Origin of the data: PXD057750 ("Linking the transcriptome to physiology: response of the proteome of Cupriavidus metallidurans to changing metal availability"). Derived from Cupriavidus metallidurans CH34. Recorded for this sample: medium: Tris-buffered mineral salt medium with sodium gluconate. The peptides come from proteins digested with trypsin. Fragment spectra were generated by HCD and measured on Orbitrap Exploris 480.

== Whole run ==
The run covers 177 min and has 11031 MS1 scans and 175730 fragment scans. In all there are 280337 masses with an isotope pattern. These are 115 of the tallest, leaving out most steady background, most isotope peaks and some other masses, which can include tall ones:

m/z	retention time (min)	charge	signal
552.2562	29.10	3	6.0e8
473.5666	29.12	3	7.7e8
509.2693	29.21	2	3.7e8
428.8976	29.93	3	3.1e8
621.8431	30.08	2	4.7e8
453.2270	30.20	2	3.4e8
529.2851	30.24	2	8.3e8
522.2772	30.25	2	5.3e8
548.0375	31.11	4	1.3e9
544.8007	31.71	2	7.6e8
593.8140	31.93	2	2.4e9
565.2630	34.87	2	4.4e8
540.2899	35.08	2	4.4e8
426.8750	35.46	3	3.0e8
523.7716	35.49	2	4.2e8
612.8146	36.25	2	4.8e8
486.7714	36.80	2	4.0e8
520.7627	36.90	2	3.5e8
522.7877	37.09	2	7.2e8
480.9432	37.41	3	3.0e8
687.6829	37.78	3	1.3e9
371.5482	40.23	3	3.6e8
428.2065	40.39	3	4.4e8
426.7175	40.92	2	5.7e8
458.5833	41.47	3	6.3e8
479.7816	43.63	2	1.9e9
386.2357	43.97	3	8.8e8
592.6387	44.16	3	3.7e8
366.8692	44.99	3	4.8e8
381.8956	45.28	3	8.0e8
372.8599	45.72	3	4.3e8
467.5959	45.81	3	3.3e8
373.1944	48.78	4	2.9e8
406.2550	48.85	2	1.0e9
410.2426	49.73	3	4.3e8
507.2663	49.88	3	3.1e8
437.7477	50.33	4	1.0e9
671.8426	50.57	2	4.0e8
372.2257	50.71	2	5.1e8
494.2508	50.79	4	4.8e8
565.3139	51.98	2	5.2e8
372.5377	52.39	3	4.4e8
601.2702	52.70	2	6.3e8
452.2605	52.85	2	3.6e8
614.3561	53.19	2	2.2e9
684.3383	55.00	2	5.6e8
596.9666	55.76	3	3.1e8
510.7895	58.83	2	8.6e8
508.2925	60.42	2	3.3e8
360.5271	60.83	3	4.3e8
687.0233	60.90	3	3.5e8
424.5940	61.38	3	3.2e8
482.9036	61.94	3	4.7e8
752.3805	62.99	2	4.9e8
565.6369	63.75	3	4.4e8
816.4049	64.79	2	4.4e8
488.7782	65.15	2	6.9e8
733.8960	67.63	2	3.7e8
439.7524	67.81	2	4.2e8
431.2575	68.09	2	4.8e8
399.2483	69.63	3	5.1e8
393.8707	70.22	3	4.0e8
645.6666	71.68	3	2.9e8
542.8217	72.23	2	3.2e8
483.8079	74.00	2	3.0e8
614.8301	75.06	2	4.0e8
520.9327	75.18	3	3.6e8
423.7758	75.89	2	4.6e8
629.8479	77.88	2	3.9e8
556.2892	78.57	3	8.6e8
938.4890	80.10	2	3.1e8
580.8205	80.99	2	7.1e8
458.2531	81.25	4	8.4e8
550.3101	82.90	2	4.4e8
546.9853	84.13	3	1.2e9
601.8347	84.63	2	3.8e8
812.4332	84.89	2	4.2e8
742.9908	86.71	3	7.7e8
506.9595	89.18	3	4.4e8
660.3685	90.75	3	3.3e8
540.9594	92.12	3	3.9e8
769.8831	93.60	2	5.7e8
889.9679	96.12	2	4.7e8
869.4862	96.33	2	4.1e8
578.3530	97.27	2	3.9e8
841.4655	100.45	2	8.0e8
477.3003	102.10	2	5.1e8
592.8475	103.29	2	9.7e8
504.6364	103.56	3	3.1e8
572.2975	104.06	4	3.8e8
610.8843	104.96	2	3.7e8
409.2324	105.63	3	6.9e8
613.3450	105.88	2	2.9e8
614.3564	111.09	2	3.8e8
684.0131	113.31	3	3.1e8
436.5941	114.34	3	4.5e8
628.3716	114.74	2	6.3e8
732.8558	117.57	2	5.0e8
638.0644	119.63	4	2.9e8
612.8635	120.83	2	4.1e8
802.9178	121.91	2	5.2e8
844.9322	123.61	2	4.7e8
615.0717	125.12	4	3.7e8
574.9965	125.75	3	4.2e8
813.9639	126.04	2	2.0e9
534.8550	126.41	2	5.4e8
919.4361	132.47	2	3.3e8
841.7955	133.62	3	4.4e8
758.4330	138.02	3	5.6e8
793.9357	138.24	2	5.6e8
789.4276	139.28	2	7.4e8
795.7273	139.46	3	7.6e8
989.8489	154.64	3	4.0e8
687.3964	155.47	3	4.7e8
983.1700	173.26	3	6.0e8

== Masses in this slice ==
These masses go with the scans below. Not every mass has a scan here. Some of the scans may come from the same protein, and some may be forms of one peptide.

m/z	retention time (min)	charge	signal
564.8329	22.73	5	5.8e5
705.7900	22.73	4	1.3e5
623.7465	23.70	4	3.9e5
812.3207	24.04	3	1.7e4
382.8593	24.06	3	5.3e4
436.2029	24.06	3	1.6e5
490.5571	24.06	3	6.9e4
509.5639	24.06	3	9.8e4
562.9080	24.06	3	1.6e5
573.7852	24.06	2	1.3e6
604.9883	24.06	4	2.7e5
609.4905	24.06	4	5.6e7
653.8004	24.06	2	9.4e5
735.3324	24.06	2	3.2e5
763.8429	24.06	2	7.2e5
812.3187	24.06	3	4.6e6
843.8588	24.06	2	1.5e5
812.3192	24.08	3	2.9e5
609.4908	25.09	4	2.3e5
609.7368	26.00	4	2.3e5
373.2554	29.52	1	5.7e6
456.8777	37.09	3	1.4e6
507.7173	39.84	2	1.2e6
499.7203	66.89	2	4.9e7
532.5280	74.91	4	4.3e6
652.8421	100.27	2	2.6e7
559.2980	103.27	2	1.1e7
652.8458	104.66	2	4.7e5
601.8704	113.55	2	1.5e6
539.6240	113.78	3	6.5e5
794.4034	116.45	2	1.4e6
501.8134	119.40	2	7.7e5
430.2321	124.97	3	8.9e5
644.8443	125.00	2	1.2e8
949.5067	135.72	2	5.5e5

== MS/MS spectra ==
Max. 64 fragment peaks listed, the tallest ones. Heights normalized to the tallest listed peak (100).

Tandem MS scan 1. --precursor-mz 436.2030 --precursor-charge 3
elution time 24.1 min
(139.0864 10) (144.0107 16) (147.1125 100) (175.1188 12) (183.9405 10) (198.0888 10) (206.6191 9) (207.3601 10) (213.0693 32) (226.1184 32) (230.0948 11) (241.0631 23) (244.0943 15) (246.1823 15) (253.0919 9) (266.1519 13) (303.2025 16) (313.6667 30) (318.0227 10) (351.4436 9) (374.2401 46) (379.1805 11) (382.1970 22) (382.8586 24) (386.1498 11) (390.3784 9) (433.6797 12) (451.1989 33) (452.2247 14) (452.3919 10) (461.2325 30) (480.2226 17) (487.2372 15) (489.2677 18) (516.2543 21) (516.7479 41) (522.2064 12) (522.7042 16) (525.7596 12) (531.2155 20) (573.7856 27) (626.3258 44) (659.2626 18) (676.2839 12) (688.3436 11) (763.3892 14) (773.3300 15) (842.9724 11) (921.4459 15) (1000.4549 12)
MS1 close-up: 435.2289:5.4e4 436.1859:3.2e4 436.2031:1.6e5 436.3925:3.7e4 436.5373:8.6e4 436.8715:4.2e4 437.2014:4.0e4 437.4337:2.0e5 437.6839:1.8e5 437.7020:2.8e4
Sequences that fit: {"C[Carbamidomethyl]PQSAHHDAGVK": "99%"}
What each peak is: 147.11 y(1) +K | 246.18 y(2) +V | 303.20 y(3) +G | 374.24 y(4) +A | 489.27 y(5) +D | 626.33 y(6) +H | 313.67 y(6)++ | 763.39 y(7) +H | 382.20 y(7)++ | 921.45 y(9) +SA | 461.23 y(9)++ | 573.79 y(11)++ +PQ | 382.86 y(11)+++ | 386.15 b(3) +C[Carbamidomethyl]PQ | 531.22 b(10)++ | 452.22 y(9)-H2O++ | 516.25 y(10)-H2O++ | 516.75 y(10)-NH3++ | 522.21 b(10)-H2O++ | 522.70 b(10)-NH3++ | 230.09 a(2) | 226.12 PQ internal | 244.09 DAG internal | 253.09 HD internal

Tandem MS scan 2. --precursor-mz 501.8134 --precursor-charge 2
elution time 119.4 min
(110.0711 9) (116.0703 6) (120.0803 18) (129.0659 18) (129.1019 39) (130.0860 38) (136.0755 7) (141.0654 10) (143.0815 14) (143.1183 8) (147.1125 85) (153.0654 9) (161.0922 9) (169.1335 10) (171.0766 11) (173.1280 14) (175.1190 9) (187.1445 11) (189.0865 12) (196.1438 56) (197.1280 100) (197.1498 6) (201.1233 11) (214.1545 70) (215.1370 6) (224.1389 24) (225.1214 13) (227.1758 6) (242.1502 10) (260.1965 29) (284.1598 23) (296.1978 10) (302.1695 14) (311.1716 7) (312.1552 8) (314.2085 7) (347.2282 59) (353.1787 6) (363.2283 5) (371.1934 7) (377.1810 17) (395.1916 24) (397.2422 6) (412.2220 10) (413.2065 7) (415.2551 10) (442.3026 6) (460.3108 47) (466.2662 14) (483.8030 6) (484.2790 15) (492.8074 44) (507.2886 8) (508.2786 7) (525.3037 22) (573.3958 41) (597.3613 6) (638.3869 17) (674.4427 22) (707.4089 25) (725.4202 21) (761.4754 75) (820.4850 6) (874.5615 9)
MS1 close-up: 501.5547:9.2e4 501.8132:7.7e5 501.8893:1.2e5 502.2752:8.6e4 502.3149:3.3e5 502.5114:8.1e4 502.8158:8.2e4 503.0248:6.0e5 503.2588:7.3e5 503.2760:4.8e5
Sequences that fit: {"QLSTLLSIK": "99%"}
What each peak is: 147.11 y(1) +K | 260.20 y(2) +I | 347.23 y(3) +S | 460.31 y(4) +L | 573.40 y(5) +L | 674.44 y(6) +T | 761.48 y(7) +S | 874.56 y(8) +L | 242.15 b(2) +QL | 129.10 y(1)-H2O | 130.09 y(1)-NH3 | 442.30 y(4)-H2O | 224.14 b(2)-H2O | 225.12 b(2)-NH3 | 311.17 b(3)-H2O | 312.16 b(3)-NH3 | 412.22 b(4)-H2O | 413.21 b(4)-NH3 | 525.30 b(5)-H2O | 638.39 b(6)-H2O | 725.42 b(7)-H2O | 214.15 a(2) | 492.81 prec-H2O++ | 161.09 ST-CO internal | 171.08 ST-H2O internal | 173.13 LS-CO internal | 187.14 TL-CO internal | 189.09 ST internal | 197.13 TL-H2O internal | 201.12 LS internal | 215.14 TL internal | 227.18 LL internal | 284.16 LST-H2O internal | 296.20 LLS-H2O internal | 302.17 LST internal | 314.21 LLS internal | 415.26 LSTL internal

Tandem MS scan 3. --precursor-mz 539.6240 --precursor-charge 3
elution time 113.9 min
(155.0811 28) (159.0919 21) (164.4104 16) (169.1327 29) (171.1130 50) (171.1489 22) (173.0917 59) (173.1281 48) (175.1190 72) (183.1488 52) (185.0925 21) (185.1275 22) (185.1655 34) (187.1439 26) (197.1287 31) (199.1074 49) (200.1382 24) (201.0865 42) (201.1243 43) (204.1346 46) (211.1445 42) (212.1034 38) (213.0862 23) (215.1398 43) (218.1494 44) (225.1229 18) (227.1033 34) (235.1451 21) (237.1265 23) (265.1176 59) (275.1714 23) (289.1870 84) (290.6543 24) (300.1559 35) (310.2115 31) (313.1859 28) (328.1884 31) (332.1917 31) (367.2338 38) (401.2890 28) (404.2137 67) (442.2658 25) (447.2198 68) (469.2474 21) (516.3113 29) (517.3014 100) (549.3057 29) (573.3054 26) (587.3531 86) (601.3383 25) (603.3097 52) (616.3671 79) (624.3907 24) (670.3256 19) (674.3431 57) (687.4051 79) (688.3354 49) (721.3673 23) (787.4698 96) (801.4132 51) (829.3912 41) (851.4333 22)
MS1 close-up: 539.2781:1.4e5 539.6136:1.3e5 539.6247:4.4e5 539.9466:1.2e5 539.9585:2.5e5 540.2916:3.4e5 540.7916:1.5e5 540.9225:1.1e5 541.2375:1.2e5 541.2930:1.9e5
Sequences that fit: {"AEKLMDLEAVLDAAK": "99%"}
What each peak is: 218.15 y(2) +AK | 289.19 y(3) +A | 404.21 y(4) +D | 517.30 y(5) +L | 616.37 y(6) +V | 687.41 y(7) +A | 201.09 b(2) +AE | 442.27 b(4) +KL | 573.31 b(5) +M | 688.34 b(6) +D | 801.41 b(7) +L | 200.14 y(2)-H2O | 201.12 y(2)-NH3 | 670.33 b(6)-H2O | 173.09 a(2) | 300.16 EAV internal | 328.19 VLD internal

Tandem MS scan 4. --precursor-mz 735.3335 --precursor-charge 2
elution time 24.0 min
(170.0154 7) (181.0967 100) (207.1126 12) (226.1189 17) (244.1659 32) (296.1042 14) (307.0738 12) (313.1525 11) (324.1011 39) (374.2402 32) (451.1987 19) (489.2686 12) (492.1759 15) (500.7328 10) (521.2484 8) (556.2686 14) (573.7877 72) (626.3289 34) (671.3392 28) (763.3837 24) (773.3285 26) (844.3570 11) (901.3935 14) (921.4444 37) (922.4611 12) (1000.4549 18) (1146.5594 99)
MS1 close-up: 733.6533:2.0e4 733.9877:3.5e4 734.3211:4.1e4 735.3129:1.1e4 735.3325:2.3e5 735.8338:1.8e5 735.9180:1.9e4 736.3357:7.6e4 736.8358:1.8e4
Relative to scan 1, this peptide measures about 163.07 Da heavier. The two peak together, so the shorter may have broken off the longer in the ion source. The peaks in common include scan 1's y(4), y(5), y(6), y(7), y(9) and y(11)++.
Sequences that fit: {"YC[Carbamidomethyl]PQSAHHDAGVK": "99%"}
What each peak is: 374.24 y(4) | 489.27 y(5) +D | 626.33 y(6) +H | 763.38 y(7) +H | 921.44 y(9) +SA | 1146.56 y(11) +PQ | 573.79 y(11)++ | 324.10 b(2) +YC[Carbamidomethyl] | 296.10 a(2) | 226.12 PQ internal | 313.15 PQS internal | 521.25 PQSAH internal

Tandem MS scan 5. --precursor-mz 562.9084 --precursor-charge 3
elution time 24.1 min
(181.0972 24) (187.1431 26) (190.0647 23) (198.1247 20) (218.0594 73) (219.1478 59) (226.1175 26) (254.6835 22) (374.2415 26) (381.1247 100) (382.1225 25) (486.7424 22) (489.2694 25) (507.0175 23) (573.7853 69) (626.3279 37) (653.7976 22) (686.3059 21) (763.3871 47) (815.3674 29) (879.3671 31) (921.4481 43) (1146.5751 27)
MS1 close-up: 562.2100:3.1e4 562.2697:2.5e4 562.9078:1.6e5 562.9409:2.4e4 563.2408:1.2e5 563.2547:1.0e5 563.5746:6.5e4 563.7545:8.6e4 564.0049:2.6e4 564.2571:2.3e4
Relative to scan 4, this peptide measures about 217.05 Da heavier. The two peak together, so the shorter may have broken off the longer in the ion source. Recurring here: that scan's y(4), y(5), y(6), y(7), y(9), y(11) and y(11)++.
Sequences that fit: {"C[Carbamidomethyl]GYC[Carbamidomethyl]PQSAHHDAGVK": "99%"}
What each peak is: 374.24 y(4) | 489.27 y(5) +D | 626.33 y(6) +H | 763.39 y(7) +H | 921.45 y(9) +SA | 1146.58 y(11) +PQ | 573.79 y(11)++ | 653.80 y(12)++ +C[Carbamidomethyl] | 218.06 b(2) +C[Carbamidomethyl]G | 381.12 b(3) +Y | 190.06 a(2) | 198.12 PQ-CO internal | 226.12 PQ internal

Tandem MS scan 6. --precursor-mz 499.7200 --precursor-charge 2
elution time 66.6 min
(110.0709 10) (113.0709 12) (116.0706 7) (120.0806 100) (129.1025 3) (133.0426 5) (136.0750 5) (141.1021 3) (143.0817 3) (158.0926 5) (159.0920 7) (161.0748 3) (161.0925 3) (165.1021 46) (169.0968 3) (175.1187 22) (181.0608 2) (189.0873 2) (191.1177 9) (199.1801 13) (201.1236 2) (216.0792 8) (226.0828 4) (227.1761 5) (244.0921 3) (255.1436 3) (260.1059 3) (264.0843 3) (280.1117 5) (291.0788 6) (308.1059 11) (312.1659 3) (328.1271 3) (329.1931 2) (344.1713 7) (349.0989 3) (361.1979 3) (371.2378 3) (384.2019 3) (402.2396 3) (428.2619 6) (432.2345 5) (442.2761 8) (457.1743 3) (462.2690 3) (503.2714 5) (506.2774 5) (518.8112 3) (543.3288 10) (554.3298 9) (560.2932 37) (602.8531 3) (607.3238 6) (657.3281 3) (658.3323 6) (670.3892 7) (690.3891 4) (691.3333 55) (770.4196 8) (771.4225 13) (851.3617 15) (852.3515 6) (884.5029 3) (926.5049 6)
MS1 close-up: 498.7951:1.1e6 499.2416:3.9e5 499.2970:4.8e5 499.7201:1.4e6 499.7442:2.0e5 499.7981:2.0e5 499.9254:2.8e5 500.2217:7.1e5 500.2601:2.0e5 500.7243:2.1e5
Sequences that fit: {"FC[Carbamidomethyl]MGAAWR": "99%"}
What each peak is: 175.12 y(1) +R | 361.20 y(2) +W | 432.23 y(3) +A | 503.27 y(4) +A | 560.29 y(5) +G | 691.33 y(6) +M | 851.36 y(7) +C[Carbamidomethyl] | 308.11 b(2) +FC[Carbamidomethyl] | 158.09 y(1)-NH3 | 344.17 y(2)-NH3 | 280.11 a(2) | 143.08 AA internal | 260.11 MGA internal | 349.10 C[Carbamidomethyl]MG internal | 120.08 F immonium | 133.04 C(cam) immonium | 159.09 W immonium
Another precursor seems to contribute: LLLNDVGPR, 2+, precursor 498.80. Ions: 227.18 b(2) | 329.19 y(3) | 428.26 y(4) | 657.33 y(6) | 770.42 y(7)

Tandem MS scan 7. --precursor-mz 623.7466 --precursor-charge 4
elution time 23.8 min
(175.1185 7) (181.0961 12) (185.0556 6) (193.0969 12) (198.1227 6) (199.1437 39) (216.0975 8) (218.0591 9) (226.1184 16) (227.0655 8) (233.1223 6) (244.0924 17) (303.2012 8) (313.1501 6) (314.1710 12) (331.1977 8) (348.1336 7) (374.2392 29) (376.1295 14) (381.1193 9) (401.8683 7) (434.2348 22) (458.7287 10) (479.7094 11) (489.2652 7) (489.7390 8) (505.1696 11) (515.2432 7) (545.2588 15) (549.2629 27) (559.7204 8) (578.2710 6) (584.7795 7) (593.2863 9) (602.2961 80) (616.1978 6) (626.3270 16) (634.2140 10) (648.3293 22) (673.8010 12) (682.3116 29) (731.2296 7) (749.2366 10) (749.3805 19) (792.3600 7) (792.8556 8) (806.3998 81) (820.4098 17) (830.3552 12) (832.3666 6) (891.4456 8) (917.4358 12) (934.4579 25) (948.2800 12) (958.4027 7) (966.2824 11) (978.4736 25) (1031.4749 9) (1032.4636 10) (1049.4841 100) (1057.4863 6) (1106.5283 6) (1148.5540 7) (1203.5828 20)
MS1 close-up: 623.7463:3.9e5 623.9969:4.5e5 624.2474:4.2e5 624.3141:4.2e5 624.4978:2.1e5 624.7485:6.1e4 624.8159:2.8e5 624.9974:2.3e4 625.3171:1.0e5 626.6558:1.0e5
Relative to scan 5, this peptide measures about 805.25 Da heavier. Shared peaks include that scan's y(4), y(5) and y(6).
Sequences that fit: {"TGGC[Carbamidomethyl]EEDC[Carbamidomethyl]GYC[Carbamidomethyl]PQSAH[Carbamidomethyl]HDAGVK": "85%", "anything else": "15%"}
What each peak is: 303.20 y(3) +GVK | 374.24 y(4) +A | 489.27 y(5) +D | 626.33 y(6) +H | 820.41 y(7) +H[Carbamidomethyl] | 891.45 y(8) +A | 978.47 y(9) +S | 489.74 y(9)++ | 1106.53 y(10) +Q | 1203.58 y(11) +P | 602.30 y(11)++ | 401.87 y(11)+++ | 682.31 y(12)++ +C[Carbamidomethyl] | 792.36 y(14)++ +GY | 216.10 b(3) +TGG | 376.13 b(4) +C[Carbamidomethyl] | 505.17 b(5) +E | 634.21 b(6) +E | 749.24 b(7) +D | 966.28 b(9) +C[Carbamidomethyl]G | 545.26 y(10)-NH3++ | 593.29 y(11)-H2O++ | 673.80 y(12)-NH3++ | 616.20 b(6)-H2O | 731.23 b(7)-H2O | 948.28 b(9)-H2O | 348.13 a(4) | 244.09 DAG internal | 313.15 PQS internal | 381.12 C[Carbamidomethyl]GY internal | 578.27 PQSAH[Carbamidomethyl] internal | 792.86 y(14)++ isotope

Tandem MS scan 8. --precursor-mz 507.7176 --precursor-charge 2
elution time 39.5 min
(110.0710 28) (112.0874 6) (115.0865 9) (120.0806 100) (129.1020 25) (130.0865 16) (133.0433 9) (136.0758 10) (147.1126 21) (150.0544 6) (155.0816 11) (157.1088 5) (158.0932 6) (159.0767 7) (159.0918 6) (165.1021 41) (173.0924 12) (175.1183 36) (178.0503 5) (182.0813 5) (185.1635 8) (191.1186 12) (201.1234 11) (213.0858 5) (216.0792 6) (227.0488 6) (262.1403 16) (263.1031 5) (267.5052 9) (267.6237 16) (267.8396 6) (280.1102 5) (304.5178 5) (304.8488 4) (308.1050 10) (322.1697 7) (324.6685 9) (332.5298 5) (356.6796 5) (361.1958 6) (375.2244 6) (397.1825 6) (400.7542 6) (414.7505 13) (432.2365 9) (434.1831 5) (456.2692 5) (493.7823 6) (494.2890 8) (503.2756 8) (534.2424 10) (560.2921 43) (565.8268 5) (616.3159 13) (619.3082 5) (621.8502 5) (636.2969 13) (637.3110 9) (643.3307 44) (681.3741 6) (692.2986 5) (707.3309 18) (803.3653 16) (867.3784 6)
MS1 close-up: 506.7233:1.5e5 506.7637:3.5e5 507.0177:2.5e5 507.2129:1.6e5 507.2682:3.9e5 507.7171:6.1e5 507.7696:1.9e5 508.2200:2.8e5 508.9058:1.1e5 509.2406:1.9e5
Compared with scan 6, this peptide measures about 16.00 Da heavier. The peaks in common include scan 6's b(2), y(1), y(2), y(3), y(4) and y(5). Shifted by that mass: that scan's y(6) to 707.33.
Sequences that fit: {"FC[Carbamidomethyl]M[Oxidation]GAAWR": "99%"}
What each peak is: 175.12 y(1) +R | 361.20 y(2) +W | 432.24 y(3) +A | 503.28 y(4) +A | 560.29 y(5) +G | 707.33 y(6) +M[Oxidation] | 434.18 y(7)++ +C[Carbamidomethyl] | 308.11 b(2) +FC[Carbamidomethyl] | 157.11 y(1)-H2O | 158.09 y(1)-NH3 | 643.33 y(6)-CH4SO | 803.37 y(7)-CH4SO | 280.11 a(2) | 112.09 R-NH3 immonium | 120.08 F immonium | 133.04 C(cam) immonium | 159.09 W immonium

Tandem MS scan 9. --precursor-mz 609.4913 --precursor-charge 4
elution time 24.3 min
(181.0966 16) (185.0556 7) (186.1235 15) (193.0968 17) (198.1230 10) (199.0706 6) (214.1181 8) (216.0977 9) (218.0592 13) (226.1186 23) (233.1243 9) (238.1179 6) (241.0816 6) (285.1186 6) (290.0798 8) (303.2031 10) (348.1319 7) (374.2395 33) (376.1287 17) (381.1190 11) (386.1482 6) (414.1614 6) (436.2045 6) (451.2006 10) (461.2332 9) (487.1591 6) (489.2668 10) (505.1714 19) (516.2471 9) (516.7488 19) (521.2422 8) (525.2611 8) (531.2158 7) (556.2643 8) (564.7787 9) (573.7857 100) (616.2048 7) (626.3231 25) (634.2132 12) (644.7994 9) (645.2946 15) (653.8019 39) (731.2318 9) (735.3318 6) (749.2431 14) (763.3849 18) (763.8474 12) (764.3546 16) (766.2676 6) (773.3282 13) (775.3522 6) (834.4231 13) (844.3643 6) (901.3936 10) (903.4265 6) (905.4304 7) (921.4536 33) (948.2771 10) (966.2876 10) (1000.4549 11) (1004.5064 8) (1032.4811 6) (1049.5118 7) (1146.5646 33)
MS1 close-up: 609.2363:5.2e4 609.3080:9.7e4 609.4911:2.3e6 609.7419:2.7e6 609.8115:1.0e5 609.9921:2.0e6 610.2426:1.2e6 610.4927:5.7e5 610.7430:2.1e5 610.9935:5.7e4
Relative to scan 7, this peptide measures about 57.02 Da lighter. Recurring here: scan 7's b(5), b(6), b(7), b(9), y(3), y(4), y(5) and y(6). Moved by the same mass, divided by the ion's charge: scan 7's y(7) to 763.38, y(8) to 834.42, y(9) to 921.45, y(9)++ to 461.23, y(10) to 1049.51.
Sequences that fit: {"TGGC[Carbamidomethyl]EEDC[Carbamidomethyl]GYC[Carbamidomethyl]PQSAHHDAGVK": "99%"}
What each peak is: 303.20 y(3) +GVK | 374.24 y(4) +A | 489.27 y(5) +D | 626.32 y(6) +H | 763.38 y(7) +H | 834.42 y(8) +A | 921.45 y(9) +S | 461.23 y(9)++ | 1049.51 y(10) +Q | 525.26 y(10)++ | 1146.56 y(11) +P | 573.79 y(11)++ | 653.80 y(12)++ +C[Carbamidomethyl] | 436.20 y(12)+++ | 735.33 y(13)++ +Y | 763.85 y(14)++ +G | 216.10 b(3) +TGG | 376.13 b(4) +C[Carbamidomethyl] | 505.17 b(5) +E | 634.21 b(6) +E | 749.24 b(7) +D | 966.29 b(9) +C[Carbamidomethyl]G | 1032.48 y(10)-NH3 | 516.75 y(10)-NH3++ | 564.78 y(11)-H2O++ | 644.80 y(12)-H2O++ | 645.29 y(12)-NH3++ | 487.16 b(5)-H2O | 616.20 b(6)-H2O | 731.23 b(7)-H2O | 948.28 b(9)-H2O | 348.13 a(4) | 198.12 PQ-CO internal | 218.06 GC[Carbamidomethyl] internal | 226.12 PQ internal | 290.08 C[Carbamidomethyl]E internal | 386.15 C[Carbamidomethyl]PQ internal | 764.35 y(14)++ isotope

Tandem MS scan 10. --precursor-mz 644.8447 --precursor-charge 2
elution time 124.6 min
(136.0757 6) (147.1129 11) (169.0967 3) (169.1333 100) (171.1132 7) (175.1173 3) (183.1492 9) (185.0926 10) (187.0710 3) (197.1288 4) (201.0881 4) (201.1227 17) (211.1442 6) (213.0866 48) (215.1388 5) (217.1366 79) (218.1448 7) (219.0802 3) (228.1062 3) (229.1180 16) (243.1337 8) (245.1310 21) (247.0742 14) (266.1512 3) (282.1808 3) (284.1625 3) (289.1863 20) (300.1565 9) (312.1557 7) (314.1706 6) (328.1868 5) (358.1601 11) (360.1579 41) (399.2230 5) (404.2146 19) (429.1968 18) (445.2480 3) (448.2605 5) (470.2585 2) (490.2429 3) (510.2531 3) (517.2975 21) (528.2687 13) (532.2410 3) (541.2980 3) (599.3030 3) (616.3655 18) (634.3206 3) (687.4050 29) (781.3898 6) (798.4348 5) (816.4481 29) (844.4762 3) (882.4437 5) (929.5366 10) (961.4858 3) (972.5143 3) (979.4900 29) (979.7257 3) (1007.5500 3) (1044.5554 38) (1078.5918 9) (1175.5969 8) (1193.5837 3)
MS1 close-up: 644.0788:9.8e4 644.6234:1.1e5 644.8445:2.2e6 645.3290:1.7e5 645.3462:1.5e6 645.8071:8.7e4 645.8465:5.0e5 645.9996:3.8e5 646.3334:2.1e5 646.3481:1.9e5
Relative to scan 3, the neutral mass is about 328.18 Da lighter. Recurring here: scan 3's y(3), y(4), y(5), y(6) and y(7). Moved by the same mass: that scan's b(5) to 245.13 (b(2) here), b(6) to 360.16 (b(3) here).
Sequences that fit: {"LMDLEAVLDAAK": "99%"}
What each peak is: 147.11 y(1) +K | 289.19 y(3) +AA | 404.21 y(4) +D | 517.30 y(5) +L | 616.37 y(6) +V | 687.41 y(7) +A | 816.45 y(8) +E | 929.54 y(9) +L | 1044.56 y(10) +D | 1175.60 y(11) +M | 245.13 b(2) +LM | 360.16 b(3) +D | 201.12 y(2)-NH3 | 798.43 y(8)-H2O | 217.14 a(2) | 171.11 AV internal | 187.07 DA internal | 201.09 EA internal | 215.14 LE-CO internal | 219.08 MD-CO internal | 229.12 DL internal | 243.13 LE internal | 247.07 MD internal | 300.16 EAV internal | 314.17 LEA internal | 328.19 VLD internal | 358.16 DLE internal | 399.22 AVLD internal | 429.20 DLEA internal

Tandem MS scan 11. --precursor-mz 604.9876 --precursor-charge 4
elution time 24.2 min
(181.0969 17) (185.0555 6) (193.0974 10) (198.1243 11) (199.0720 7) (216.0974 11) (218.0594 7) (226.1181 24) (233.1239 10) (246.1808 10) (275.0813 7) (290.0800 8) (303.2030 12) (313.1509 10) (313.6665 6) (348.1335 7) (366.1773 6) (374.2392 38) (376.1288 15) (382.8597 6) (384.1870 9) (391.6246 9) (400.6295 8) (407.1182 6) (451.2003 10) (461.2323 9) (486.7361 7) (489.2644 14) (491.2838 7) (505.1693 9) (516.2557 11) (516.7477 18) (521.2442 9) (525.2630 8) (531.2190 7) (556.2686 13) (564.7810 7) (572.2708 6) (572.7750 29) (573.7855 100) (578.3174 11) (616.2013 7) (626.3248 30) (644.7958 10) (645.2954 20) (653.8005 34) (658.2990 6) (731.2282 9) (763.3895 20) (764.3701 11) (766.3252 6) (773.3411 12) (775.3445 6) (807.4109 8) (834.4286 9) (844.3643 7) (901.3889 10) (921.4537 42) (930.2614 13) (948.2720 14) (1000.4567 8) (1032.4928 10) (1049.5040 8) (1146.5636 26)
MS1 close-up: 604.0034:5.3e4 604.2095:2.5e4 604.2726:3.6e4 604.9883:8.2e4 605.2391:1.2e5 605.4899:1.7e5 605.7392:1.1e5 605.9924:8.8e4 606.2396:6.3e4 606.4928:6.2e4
Sequences that fit: {"TGGC[Carbamidomethyl]EED[Dehydrated]C[Carbamidomethyl]GYC[Carbamidomethyl]PQSAHHDAGVK": "50%", "TGGC[Carbamidomethyl]EE[Dehydrated]DC[Carbamidomethyl]GYC[Carbamidomethyl]PQSAHHDAGVK": "35%", "TGGC[Carbamidomethyl]E[Dehydrated]EDC[Carbamidomethyl]GYC[Carbamidomethyl]PQSAHHDAGVK": "5%"}
The doubt is over which residue is modified.
What each peak is (best match): 246.18 y(2) +VK | 303.20 y(3) +G | 374.24 y(4) +A | 489.26 y(5) +D | 626.32 y(6) +H | 313.67 y(6)++ | 763.39 y(7) +H | 834.43 y(8) +A | 921.45 y(9) +S | 461.23 y(9)++ | 1049.50 y(10) +Q | 525.26 y(10)++ | 1146.56 y(11) +P | 573.79 y(11)++ | 382.86 y(11)+++ | 653.80 y(12)++ +C[Carbamidomethyl] | 216.10 b(3) +TGG | 376.13 b(4) +C[Carbamidomethyl] | 505.17 b(5) +E | 731.23 b(7) +ED[Dehydrated] | 948.27 b(9) +C[Carbamidomethyl]G | 1032.49 y(10)-NH3 | 516.26 y(10)-H2O++ | 516.75 y(10)-NH3++ | 564.78 y(11)-H2O++ | 644.80 y(12)-H2O++ | 616.20 b(6)-H2O | 930.26 b(9)-H2O | 348.13 a(4) | 198.12 PQ-CO internal | 218.06 GC[Carbamidomethyl] internal | 226.12 PQ internal | 275.08 GGC[Carbamidomethyl] internal | 290.08 C[Carbamidomethyl]E internal | 313.15 PQS internal | 384.19 PQSA internal | 521.24 PQSAH internal

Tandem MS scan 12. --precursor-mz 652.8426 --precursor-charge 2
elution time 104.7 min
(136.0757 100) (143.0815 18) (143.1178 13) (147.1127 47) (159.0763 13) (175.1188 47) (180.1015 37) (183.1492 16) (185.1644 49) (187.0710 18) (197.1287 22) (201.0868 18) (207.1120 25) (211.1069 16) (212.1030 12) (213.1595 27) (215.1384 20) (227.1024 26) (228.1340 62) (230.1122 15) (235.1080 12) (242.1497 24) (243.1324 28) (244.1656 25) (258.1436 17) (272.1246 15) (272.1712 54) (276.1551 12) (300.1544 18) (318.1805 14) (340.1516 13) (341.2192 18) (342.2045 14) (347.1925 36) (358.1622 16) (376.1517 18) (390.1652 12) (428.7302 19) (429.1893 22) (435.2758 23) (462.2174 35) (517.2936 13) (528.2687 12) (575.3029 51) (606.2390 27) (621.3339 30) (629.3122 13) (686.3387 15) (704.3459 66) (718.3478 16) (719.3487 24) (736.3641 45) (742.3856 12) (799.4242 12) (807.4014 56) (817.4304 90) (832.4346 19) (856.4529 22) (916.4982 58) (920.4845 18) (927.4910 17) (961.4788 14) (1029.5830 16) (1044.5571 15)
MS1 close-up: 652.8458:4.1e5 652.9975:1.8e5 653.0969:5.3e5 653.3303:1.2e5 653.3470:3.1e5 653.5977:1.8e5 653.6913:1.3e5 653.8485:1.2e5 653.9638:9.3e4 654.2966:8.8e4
Against scan 10, this peptide measures about 16.00 Da heavier. Recurring here: that scan's y(1), y(5) and y(10). Shifted by that mass: that scan's b(3) to 376.15.
Sequences that fit: {"LM[Oxidation]DLEAVLDAAK": "60%", "anything else": "40%"}
What each peak is: 147.11 y(1) +K | 517.29 y(5) | 1044.56 y(10) | 376.15 b(3) +LM[Oxidation]D | 799.42 y(8)-NH3 | 197.13 b(2)-CH4SO
Another precursor seems to contribute: VQLQTTQGAIVIELDAEK, 3+, precursor 652.69. Ions: 228.13 b(2) | 276.16 y(2) | 341.22 b(3) | 347.19 y(3) | 462.22 y(4) | 575.30 y(5) | 704.35 y(6) | 817.43 y(7) | 856.45 b(8) | 916.50 y(8) | 927.49 b(9) | 1029.58 y(9)

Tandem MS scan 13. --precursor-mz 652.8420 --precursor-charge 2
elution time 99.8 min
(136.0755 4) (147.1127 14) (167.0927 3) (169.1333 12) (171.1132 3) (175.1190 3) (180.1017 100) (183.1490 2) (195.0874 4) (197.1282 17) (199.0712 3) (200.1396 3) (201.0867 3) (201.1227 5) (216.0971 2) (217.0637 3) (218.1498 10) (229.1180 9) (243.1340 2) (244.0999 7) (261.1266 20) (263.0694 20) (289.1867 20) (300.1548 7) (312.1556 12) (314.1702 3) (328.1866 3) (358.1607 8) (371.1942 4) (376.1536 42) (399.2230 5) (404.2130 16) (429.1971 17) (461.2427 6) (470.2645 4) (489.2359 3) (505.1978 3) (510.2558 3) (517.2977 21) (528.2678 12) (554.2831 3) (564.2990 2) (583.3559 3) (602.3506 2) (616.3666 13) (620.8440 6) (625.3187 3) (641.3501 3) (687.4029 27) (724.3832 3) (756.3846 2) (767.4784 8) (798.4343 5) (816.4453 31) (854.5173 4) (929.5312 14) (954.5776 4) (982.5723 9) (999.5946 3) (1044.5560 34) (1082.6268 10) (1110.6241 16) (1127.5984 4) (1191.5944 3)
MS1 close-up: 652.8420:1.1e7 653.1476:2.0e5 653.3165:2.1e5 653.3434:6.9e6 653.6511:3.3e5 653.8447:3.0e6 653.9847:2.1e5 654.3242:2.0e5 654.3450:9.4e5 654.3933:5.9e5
Compared with scan 10, the neutral mass is about 15.99 Da heavier. The peaks in common include that scan's y(3), y(4), y(5), y(6), y(7), y(8), y(9) and y(10). Shifted by that mass: scan 10's b(2) to 261.13, b(3) to 376.15, y(11) to 1191.59.
Sequences that fit: {"LM[Oxidation]DLEAVLDAAK": "99%"}
What each peak is: 147.11 y(1) +K | 218.15 y(2) +A | 289.19 y(3) +A | 404.21 y(4) +D | 517.30 y(5) +L | 616.37 y(6) +V | 687.40 y(7) +A | 816.45 y(8) +E | 929.53 y(9) +L | 1044.56 y(10) +D | 1191.59 y(11) +M[Oxidation] | 261.13 b(2) +LM[Oxidation] | 376.15 b(3) +D | 489.24 b(4) +L | 200.14 y(2)-H2O | 201.12 y(2)-NH3 | 798.43 y(8)-H2O | 1127.60 y(11)-CH4SO | 197.13 b(2)-CH4SO | 312.16 b(3)-CH4SO | 554.28 b(5)-CH4SO | 625.32 b(6)-CH4SO | 724.38 b(7)-CH4SO | 461.24 a(4) | 620.84 prec-CH4SO++ | 171.11 AV internal | 201.09 EA internal | 229.12 DL internal | 243.13 LE internal | 263.07 M[Oxidation]D internal | 300.15 EAV internal | 314.17 LEA internal | 328.19 VLD internal | 358.16 DLE internal | 371.19 LDAA internal | 399.22 AVLD internal | 429.20 DLEA internal | 505.20 M[Oxidation]DLE internal

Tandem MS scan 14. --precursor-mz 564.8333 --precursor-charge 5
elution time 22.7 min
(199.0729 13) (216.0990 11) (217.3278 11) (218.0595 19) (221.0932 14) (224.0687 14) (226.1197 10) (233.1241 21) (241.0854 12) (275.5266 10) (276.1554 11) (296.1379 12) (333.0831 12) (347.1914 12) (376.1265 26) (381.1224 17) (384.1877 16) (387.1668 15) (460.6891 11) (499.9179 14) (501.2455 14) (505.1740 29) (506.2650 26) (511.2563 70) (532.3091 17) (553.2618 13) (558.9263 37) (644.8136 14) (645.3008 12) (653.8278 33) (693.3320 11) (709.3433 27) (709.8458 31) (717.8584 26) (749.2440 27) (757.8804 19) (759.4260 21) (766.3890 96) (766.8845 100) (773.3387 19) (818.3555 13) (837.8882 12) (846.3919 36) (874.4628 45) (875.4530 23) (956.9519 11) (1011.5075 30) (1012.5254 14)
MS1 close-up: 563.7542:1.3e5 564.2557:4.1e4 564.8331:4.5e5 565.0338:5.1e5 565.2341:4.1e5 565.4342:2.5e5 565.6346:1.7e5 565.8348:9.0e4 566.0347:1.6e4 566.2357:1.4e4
Compared with scan 7, the neutral mass is about 328.17 Da heavier. Shared peaks include scan 7's b(3), b(4), b(5) and b(7). Shifted by that mass, divided by the ion's charge: scan 7's y(9)++ to 653.83 (y(12)++ here), y(11)++ to 766.39 (y(14)++ here), y(11)+++ to 511.26 (y(14)+++ here), y(12)++ to 846.39 (y(15)++ here).
Sequences that fit: {"TGGC[Carbamidomethyl]EEDC[Carbamidomethyl]GYC[Carbamidomethyl]PQSAHHDAGVK[Carbamidomethyl]AEK": "90%"}
What each peak is: 276.16 y(2) +EK | 347.19 y(3) +A | 532.31 y(4) +K[Carbamidomethyl] | 759.43 y(7) +AGV | 874.46 y(8) +D | 1011.51 y(9) +H | 506.27 y(9)++ | 653.83 y(12)++ +SAH | 717.86 y(13)++ +Q | 766.39 y(14)++ +P | 511.26 y(14)+++ | 846.39 y(15)++ +C[Carbamidomethyl] | 216.10 b(3) +TGG | 376.13 b(4) +C[Carbamidomethyl] | 505.17 b(5) +E | 749.24 b(7) +ED | 644.81 y(12)-H2O++ | 709.34 y(13)-NH3++ | 757.88 y(14)-NH3++ | 837.89 y(15)-NH3++ | 218.06 GC[Carbamidomethyl] internal | 221.09 GY internal | 226.12 PQ internal | 296.14 SAH internal | 381.12 C[Carbamidomethyl]GY internal | 384.19 PQSA internal | 709.85 y(13)-NH3++ isotope | 766.88 y(14)++ isotope

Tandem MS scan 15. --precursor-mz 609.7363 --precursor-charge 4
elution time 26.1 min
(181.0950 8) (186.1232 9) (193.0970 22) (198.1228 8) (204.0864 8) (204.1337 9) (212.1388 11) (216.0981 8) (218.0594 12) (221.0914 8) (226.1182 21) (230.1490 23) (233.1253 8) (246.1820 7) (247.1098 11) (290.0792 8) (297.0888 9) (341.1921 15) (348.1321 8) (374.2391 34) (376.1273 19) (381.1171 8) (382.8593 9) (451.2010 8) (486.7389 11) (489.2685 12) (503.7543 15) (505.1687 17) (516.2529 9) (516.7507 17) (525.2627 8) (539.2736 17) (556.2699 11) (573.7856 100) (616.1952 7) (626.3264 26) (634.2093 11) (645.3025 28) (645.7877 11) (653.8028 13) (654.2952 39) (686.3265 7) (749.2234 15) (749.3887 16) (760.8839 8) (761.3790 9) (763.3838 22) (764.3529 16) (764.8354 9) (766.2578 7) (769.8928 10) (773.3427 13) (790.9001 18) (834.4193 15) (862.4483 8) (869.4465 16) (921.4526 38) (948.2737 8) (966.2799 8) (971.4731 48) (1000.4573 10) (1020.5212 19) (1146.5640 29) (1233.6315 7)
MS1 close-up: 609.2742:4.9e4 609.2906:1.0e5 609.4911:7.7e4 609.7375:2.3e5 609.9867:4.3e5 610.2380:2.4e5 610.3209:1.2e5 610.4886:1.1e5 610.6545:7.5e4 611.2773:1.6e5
Sequences that fit: {"TGGC[Carbamidomethyl]EEDC[Carbamidomethyl]GYC[Carbamidomethyl]PQSAHHDAGVK picked at isotope +1": "55%", "anything else": "45%"}
What each peak is: 246.18 y(2) +VK | 374.24 y(4) +AG | 489.27 y(5) +D | 626.33 y(6) +H | 763.38 y(7) +H | 834.42 y(8) +A | 921.45 y(9) +S | 525.26 y(10)++ +Q | 1146.56 y(11) +P | 573.79 y(11)++ | 382.86 y(11)+++ | 653.80 y(12)++ +C[Carbamidomethyl] | 216.10 b(3) +TGG | 376.13 b(4) +C[Carbamidomethyl] | 505.17 b(5) +E | 634.21 b(6) +E | 966.28 b(9) +DC[Carbamidomethyl]G | 516.25 y(10)-H2O++ | 516.75 y(10)-NH3++ | 616.20 b(6)-H2O | 948.27 b(9)-H2O | 348.13 a(4) | 193.10 GY-CO internal | 198.12 PQ-CO internal | 218.06 GC[Carbamidomethyl] internal | 221.09 GY internal | 226.12 PQ internal | 290.08 C[Carbamidomethyl]E internal

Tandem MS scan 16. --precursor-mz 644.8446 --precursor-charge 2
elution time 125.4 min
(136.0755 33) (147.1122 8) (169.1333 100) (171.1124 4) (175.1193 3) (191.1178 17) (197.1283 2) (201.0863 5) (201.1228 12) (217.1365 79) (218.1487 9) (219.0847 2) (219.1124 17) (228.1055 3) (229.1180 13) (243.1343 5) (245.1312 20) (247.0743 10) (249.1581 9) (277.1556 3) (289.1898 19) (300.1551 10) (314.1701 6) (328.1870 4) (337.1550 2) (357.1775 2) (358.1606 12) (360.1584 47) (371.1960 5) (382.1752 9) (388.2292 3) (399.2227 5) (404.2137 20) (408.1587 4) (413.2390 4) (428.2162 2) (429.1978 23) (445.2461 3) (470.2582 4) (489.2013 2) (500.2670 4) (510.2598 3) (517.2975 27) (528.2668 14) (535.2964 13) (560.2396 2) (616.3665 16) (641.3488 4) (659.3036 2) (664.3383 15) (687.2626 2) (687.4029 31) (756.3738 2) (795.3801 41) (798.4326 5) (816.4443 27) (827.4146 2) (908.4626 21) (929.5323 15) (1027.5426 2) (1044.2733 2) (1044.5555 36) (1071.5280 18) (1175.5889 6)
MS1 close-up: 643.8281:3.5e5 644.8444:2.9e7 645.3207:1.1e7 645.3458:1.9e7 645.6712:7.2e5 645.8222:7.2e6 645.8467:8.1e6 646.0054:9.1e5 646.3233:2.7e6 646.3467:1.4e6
The same precursor as scan 10. The peaks in common include that scan's y(4), y(5), y(6), y(7), y(8), y(9), y(10) and y(11).
Sequences that fit: {"LMDLEAVLDAAK": "99%"}
What each peak is: 147.11 y(1) +K | 218.15 y(2) +A | 289.19 y(3) +A | 404.21 y(4) +D | 517.30 y(5) +L | 616.37 y(6) +V | 687.40 y(7) +A | 816.44 y(8) +E | 929.53 y(9) +L | 1044.56 y(10) +D | 1175.59 y(11) +M | 245.13 b(2) +LM | 360.16 b(3) +D | 1071.53 b(10) | 201.12 y(2)-NH3 | 500.27 y(5)-NH3 | 798.43 y(8)-H2O | 217.14 a(2) | 171.11 AV internal | 201.09 EA internal | 229.12 DL internal | 243.13 LE internal | 247.07 MD internal | 300.16 EAV internal | 314.17 LEA internal | 328.19 VLD internal | 358.16 DLE internal | 399.22 AVLD internal | 413.24 LEAV internal | 429.20 DLEA internal | 489.20 MDLE internal

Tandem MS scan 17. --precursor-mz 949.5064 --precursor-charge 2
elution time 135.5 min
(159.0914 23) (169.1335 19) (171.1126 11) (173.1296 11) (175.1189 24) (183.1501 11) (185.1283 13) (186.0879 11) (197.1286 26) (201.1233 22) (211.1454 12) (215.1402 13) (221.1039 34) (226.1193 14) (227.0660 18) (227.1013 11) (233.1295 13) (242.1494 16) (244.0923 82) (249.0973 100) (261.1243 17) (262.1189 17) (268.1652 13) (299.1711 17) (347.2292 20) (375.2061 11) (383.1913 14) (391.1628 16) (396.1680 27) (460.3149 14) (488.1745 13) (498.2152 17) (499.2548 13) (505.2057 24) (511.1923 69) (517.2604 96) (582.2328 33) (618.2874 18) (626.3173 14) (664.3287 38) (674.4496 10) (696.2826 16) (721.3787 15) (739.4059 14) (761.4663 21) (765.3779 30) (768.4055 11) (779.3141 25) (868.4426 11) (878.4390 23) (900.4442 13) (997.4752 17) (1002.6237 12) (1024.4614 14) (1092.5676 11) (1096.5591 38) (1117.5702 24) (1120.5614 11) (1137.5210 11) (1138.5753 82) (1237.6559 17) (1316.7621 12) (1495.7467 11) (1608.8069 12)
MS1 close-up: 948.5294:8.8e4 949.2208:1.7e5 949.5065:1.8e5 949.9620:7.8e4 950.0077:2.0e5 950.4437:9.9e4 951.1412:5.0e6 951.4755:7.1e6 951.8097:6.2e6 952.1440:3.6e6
Compared with scan 2, the neutral mass is about 895.39 Da heavier. Shared peaks include scan 2's y(3), y(4), y(6) and y(7). Moved by the same mass: scan 2's b(2) to 1137.52 (b(10) here).
Sequences that fit: {"[Glu->pyro-Glu]-EHFDANTVQLSTLLSIK": "70%", "anything else": "30%"}
What each peak is: 347.23 y(3) +SIK | 460.31 y(4) +L | 674.45 y(6) +TL | 761.47 y(7) +S | 1002.62 y(9) +QL | 1316.76 y(12) +NTV | 249.10 b(2) +[Glu->pyro-Glu]-EH | 396.17 b(3) +F | 511.19 b(4) +D | 582.23 b(5) +A | 696.28 b(6) +N | 1024.46 b(9) +TVQ | 1137.52 b(10) +L | 779.31 b(7)-H2O | 221.10 a(2)

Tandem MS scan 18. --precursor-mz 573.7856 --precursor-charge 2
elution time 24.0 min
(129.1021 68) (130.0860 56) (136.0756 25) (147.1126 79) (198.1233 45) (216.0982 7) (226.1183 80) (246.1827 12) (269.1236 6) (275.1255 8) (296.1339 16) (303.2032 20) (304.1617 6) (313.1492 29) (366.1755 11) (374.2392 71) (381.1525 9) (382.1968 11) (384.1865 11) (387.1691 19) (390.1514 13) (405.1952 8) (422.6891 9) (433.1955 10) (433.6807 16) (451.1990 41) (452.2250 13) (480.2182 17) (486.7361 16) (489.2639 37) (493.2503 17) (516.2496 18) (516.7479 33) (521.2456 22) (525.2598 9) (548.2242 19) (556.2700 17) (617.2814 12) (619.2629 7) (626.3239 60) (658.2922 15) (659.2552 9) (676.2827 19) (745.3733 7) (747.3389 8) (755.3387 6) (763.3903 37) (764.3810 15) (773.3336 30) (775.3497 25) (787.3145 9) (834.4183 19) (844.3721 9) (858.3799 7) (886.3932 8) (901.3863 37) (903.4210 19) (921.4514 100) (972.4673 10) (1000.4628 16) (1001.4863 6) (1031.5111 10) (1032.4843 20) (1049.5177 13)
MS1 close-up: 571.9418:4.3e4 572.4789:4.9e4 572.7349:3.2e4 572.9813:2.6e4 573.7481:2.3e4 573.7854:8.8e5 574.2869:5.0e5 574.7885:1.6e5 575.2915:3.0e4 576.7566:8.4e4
Relative to scan 1, this peptide measures about 160.03 Da lighter. The two peak together, so the shorter may have broken off the longer in the ion source. Recurring here: that scan's y(2), y(3), y(4), y(5), y(6), y(7), y(7)++ and y(9). Shifted by that mass, divided by the ion's charge: scan 1's b(3) to 226.12 (b(2) here), b(10)++ to 451.20 (b(9)++ here).
Sequences that fit: {"PQSAHHDAGVK": "99%"}
What each peak is: 147.11 y(1) +K | 246.18 y(2) +V | 303.20 y(3) +G | 374.24 y(4) +A | 489.26 y(5) +D | 626.32 y(6) +H | 763.39 y(7) +H | 382.20 y(7)++ | 834.42 y(8) +A | 921.45 y(9) +S | 1049.52 y(10) +Q | 525.26 y(10)++ | 226.12 b(2) +PQ | 313.15 b(3) +S | 384.19 b(4) +A | 521.25 b(5) +H | 773.33 b(7) +HD | 387.17 b(7)++ | 844.37 b(8) +A | 422.69 b(8)++ | 901.39 b(9) +G | 451.20 b(9)++ | 1000.46 b(10) +V | 129.10 y(1)-H2O | 130.09 y(1)-NH3 | 745.37 y(7)-H2O | 452.23 y(9)-H2O++ | 1031.51 y(10)-H2O | 1032.48 y(10)-NH3 | 516.25 y(10)-H2O++ | 516.75 y(10)-NH3++ | 366.18 b(4)-H2O | 198.12 a(2) | 493.25 a(5) | 972.47 a(10) | 216.10 QS internal | 275.13 HH internal | 296.13 SAH internal | 381.15 HDAG internal | 390.15 HHD internal | 433.20 SAHH internal

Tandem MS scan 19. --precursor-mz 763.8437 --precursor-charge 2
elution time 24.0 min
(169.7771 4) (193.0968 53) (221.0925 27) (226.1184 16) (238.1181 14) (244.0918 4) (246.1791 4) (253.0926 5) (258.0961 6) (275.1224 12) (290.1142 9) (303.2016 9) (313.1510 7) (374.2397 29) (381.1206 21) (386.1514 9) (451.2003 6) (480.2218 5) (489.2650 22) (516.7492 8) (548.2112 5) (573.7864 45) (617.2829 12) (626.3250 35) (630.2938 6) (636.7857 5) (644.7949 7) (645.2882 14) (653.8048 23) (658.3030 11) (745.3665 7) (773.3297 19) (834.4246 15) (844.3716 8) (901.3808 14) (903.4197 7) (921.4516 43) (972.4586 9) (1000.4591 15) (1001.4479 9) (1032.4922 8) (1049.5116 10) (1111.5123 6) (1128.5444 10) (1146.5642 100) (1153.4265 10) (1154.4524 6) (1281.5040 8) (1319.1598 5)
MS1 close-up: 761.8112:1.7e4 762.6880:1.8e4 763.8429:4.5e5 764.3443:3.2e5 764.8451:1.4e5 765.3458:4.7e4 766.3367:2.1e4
Against scan 4, the neutral mass is about 57.02 Da heavier. The two peak together, so the shorter may have broken off the longer in the ion source. Recurring here: that scan's y(4), y(5), y(6), y(9), y(11) and y(11)++. Moved by the same mass: that scan's b(2) to 381.12 (b(3) here).
Sequences that fit: {"GYC[Carbamidomethyl]PQSAHHDAGVK": "99%"}
What each peak is: 246.18 y(2) +VK | 303.20 y(3) +G | 374.24 y(4) +A | 489.27 y(5) +D | 626.33 y(6) +H | 834.42 y(8) +AH | 921.45 y(9) +S | 1049.51 y(10) +Q | 1146.56 y(11) +P | 573.79 y(11)++ | 653.80 y(12)++ +C[Carbamidomethyl] | 221.09 b(2) +GY | 381.12 b(3) +C[Carbamidomethyl] | 1281.50 b(12) | 745.37 y(7)-H2O | 1032.49 y(10)-NH3 | 516.75 y(10)-NH3++ | 1128.54 y(11)-H2O | 644.79 y(12)-H2O++ | 645.29 y(12)-NH3++ | 193.10 a(2) | 226.12 PQ internal | 244.09 DAG internal | 253.09 HD internal | 275.12 HH internal | 313.15 PQS internal | 386.15 C[Carbamidomethyl]PQ internal | 658.30 PQSAHH internal

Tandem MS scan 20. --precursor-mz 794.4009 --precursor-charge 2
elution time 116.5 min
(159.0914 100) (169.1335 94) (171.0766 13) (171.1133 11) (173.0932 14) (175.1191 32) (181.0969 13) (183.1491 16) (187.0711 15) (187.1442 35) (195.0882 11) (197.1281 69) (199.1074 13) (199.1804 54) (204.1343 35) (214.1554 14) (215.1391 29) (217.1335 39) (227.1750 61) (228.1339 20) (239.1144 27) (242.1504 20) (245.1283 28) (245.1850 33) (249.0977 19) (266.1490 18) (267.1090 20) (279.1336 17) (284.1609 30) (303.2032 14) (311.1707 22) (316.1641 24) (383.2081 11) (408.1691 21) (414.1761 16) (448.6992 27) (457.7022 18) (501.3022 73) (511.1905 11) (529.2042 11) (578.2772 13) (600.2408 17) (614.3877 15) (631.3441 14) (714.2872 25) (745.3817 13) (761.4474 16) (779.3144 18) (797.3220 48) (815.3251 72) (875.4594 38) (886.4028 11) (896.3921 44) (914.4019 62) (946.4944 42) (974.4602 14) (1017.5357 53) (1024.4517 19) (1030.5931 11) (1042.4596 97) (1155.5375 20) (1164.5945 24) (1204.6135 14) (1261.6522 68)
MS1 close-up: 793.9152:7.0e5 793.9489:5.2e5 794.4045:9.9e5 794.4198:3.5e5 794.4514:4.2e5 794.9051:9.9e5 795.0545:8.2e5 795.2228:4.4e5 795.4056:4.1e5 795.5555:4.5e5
Sequences that fit: {"EHFDANTVQLSTLL": "99%"}
What each peak is: 245.19 y(2) +LL | 267.11 b(2) +EH | 414.18 b(3) +F | 529.20 b(4) +D | 600.24 b(5) +A | 714.29 b(6) +N | 815.33 b(7) +T | 408.17 b(7)++ | 914.40 b(8) +V | 457.70 b(8)++ | 1042.46 b(9) +Q | 1155.54 b(10) +L | 578.28 b(10)++ | 227.18 y(2)-H2O | 249.10 b(2)-H2O | 511.19 b(4)-H2O | 797.32 b(7)-H2O | 896.39 b(8)-H2O | 448.70 b(8)-H2O++ | 1024.45 b(9)-H2O | 239.11 a(2) | 886.40 a(8)

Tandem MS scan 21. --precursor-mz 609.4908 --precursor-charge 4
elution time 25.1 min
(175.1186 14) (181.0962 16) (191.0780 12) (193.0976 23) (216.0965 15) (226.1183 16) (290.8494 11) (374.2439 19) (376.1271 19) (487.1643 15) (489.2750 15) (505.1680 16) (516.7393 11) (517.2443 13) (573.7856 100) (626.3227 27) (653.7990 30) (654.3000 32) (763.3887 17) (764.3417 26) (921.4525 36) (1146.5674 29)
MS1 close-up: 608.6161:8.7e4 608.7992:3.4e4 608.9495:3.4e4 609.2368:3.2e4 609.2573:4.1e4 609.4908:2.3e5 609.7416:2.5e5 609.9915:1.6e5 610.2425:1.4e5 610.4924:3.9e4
Same precursor as scan 9. Shared peaks include that scan's y(4), y(5), y(6), y(7), y(9), y(11), y(11)++ and y(12)++.
Sequences that fit: {"TGGC[Carbamidomethyl]EEDC[Carbamidomethyl]GYC[Carbamidomethyl]PQSAHHDAGVK": "90%"}
What each peak is: 374.24 y(4) | 489.28 y(5) +D | 626.32 y(6) +H | 763.39 y(7) +H | 921.45 y(9) +SA | 1146.57 y(11) +PQ | 573.79 y(11)++ | 653.80 y(12)++ +C[Carbamidomethyl] | 216.10 b(3) +TGG | 376.13 b(4) +C[Carbamidomethyl] | 505.17 b(5) +E | 516.74 y(10)-NH3++ | 487.16 b(5)-H2O | 226.12 PQ internal | 517.24 y(10)-NH3++ isotope | 654.30 y(12)++ isotope

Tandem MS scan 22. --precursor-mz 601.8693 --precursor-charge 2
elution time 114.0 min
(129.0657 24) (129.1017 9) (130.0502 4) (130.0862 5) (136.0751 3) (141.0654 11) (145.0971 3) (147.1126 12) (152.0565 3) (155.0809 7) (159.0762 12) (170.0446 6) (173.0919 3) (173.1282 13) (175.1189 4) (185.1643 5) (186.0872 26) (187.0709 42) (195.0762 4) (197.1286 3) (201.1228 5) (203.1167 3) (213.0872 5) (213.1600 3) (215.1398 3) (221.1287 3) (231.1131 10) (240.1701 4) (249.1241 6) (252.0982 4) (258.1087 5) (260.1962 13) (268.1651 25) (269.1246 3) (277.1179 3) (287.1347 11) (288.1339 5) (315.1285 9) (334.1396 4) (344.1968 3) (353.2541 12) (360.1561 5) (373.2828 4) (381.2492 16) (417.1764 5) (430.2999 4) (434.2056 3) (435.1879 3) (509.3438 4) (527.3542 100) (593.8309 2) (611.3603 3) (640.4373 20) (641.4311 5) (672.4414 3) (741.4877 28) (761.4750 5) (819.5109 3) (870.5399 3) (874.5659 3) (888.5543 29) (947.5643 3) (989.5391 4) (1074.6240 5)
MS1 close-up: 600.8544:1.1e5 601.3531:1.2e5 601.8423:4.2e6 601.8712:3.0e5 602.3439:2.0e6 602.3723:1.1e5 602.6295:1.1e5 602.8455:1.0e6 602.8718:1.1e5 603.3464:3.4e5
Against scan 2, the neutral mass is about 200.11 Da heavier. Recurring here: that scan's y(1), y(2), y(7) and y(8).
Sequences that fit: {"TVQLSTLLSIK": "55%", "anything else": "45%"}
What each peak is: 147.11 y(1) +K | 260.20 y(2) +I | 761.48 y(7) | 874.57 y(8) +L | 201.12 b(2) +TV | 129.10 y(1)-H2O | 130.09 y(1)-NH3 | 173.13 a(2)

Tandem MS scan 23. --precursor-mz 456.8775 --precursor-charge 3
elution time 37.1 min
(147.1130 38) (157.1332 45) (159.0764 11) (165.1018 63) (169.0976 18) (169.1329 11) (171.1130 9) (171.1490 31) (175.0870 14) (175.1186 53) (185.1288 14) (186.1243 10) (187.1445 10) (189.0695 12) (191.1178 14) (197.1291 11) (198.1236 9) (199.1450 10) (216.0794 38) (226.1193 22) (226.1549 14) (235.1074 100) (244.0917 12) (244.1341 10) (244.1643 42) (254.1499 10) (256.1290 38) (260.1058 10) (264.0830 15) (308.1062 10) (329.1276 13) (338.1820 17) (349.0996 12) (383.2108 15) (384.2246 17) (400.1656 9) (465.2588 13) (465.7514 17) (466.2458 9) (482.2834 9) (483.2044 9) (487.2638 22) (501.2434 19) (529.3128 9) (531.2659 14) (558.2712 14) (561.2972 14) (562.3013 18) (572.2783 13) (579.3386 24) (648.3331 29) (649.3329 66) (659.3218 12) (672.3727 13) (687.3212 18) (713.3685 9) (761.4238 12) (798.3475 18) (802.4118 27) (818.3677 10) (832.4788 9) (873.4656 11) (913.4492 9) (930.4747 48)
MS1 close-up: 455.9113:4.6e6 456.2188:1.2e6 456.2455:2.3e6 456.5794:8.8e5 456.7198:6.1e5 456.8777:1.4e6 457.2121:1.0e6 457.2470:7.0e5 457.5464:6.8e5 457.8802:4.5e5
Sequences that fit: {"FC[Carbamidomethyl]MGAAW[Oxidation]REPK": "35%", "anything else": "65%"}
What each peak is: 147.11 y(1) +K | 244.16 y(2) +P | 529.31 y(4) +RE | 802.41 y(6) +AW[Oxidation] | 873.47 y(7) +A | 930.47 y(8) +G | 465.75 y(8)++ | 531.27 y(9)++ +M | 308.11 b(2) +FC[Carbamidomethyl] | 226.15 y(2)-H2O | 713.37 y(5)-H2O | 913.45 y(8)-NH3

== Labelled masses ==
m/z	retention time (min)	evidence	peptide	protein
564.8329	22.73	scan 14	TGGC[Carbamidomethyl]EEDC[Carbamidomethyl]GYC[Carbamidomethyl]PQSAHHDAGVK[Carbamidomethyl]AEK	bioB
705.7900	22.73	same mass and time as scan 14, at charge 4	TGGC[Carbamidomethyl]EEDC[Carbamidomethyl]GYC[Carbamidomethyl]PQSAHHDAGVK[Carbamidomethyl]AEK	bioB
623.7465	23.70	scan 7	TGGC[Carbamidomethyl]EEDC[Carbamidomethyl]GYC[Carbamidomethyl]PQSAH[Carbamidomethyl]HDAGVK	bioB
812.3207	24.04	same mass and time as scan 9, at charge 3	TGGC[Carbamidomethyl]EEDC[Carbamidomethyl]GYC[Carbamidomethyl]PQSAHHDAGVK	bioB
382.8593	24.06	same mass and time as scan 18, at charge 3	PQSAHHDAGVK	bioB
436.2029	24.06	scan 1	C[Carbamidomethyl]PQSAHHDAGVK	bioB
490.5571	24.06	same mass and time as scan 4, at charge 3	YC[Carbamidomethyl]PQSAHHDAGVK	bioB
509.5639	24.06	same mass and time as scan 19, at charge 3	GYC[Carbamidomethyl]PQSAHHDAGVK	bioB
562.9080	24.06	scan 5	C[Carbamidomethyl]GYC[Carbamidomethyl]PQSAHHDAGVK	bioB
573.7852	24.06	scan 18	PQSAHHDAGVK	bioB
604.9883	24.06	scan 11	TGGC[Carbamidomethyl]EED[Dehydrated]C[Carbamidomethyl]GYC[Carbamidomethyl]PQSAHHDAGVK (site uncertain)	bioB
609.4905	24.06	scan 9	TGGC[Carbamidomethyl]EEDC[Carbamidomethyl]GYC[Carbamidomethyl]PQSAHHDAGVK	bioB
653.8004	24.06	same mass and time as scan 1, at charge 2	C[Carbamidomethyl]PQSAHHDAGVK	bioB
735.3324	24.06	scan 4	YC[Carbamidomethyl]PQSAHHDAGVK	bioB
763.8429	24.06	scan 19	GYC[Carbamidomethyl]PQSAHHDAGVK	bioB
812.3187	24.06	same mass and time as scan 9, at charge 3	TGGC[Carbamidomethyl]EEDC[Carbamidomethyl]GYC[Carbamidomethyl]PQSAHHDAGVK	bioB
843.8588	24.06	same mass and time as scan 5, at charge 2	C[Carbamidomethyl]GYC[Carbamidomethyl]PQSAHHDAGVK	bioB
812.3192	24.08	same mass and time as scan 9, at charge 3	TGGC[Carbamidomethyl]EEDC[Carbamidomethyl]GYC[Carbamidomethyl]PQSAHHDAGVK	bioB
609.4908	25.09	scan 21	TGGC[Carbamidomethyl]EEDC[Carbamidomethyl]GYC[Carbamidomethyl]PQSAHHDAGVK	bioB
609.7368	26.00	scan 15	TGGC[Carbamidomethyl]EEDC[Carbamidomethyl]GYC[Carbamidomethyl]PQSAHHDAGVK picked at isotope +1 (uncertain)	bioB, if the peptide is right
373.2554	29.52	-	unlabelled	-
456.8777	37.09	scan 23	FC[Carbamidomethyl]MGAAW[Oxidation]REPK (only a guess)	bioB, if the peptide is right
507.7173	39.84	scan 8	FC[Carbamidomethyl]M[Oxidation]GAAWR	bioB
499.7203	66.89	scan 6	FC[Carbamidomethyl]MGAAWR	bioB
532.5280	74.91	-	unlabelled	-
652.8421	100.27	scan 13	LM[Oxidation]DLEAVLDAAK	bioB
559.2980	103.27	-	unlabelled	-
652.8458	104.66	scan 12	LM[Oxidation]DLEAVLDAAK (uncertain)	bioB, if the peptide is right
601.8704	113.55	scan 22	TVQLSTLLSIK (uncertain)	bioB, if the peptide is right
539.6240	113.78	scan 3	AEKLMDLEAVLDAAK	bioB
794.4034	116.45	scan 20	EHFDANTVQLSTLL	bioB
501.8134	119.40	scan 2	QLSTLLSIK	bioB
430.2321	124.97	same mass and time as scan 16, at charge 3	LMDLEAVLDAAK	bioB
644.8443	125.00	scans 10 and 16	LMDLEAVLDAAK	bioB
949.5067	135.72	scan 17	[Glu->pyro-Glu]-EHFDANTVQLSTLLSIK (uncertain)	bioB, if the peptide is right

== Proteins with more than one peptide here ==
- Scans 1, 2, 3, 4, 5, 6, 7, 8, 9, 10, 11, 13, 14, 16, 18, 19, 20 and 21: 12 peptides of Biotin synthase (bioB, Q1LS73). These scans cover residues 61-114 and 124-131 of its 345 residues. Scans 12, 15, 17, 22 and 23 may belong here too.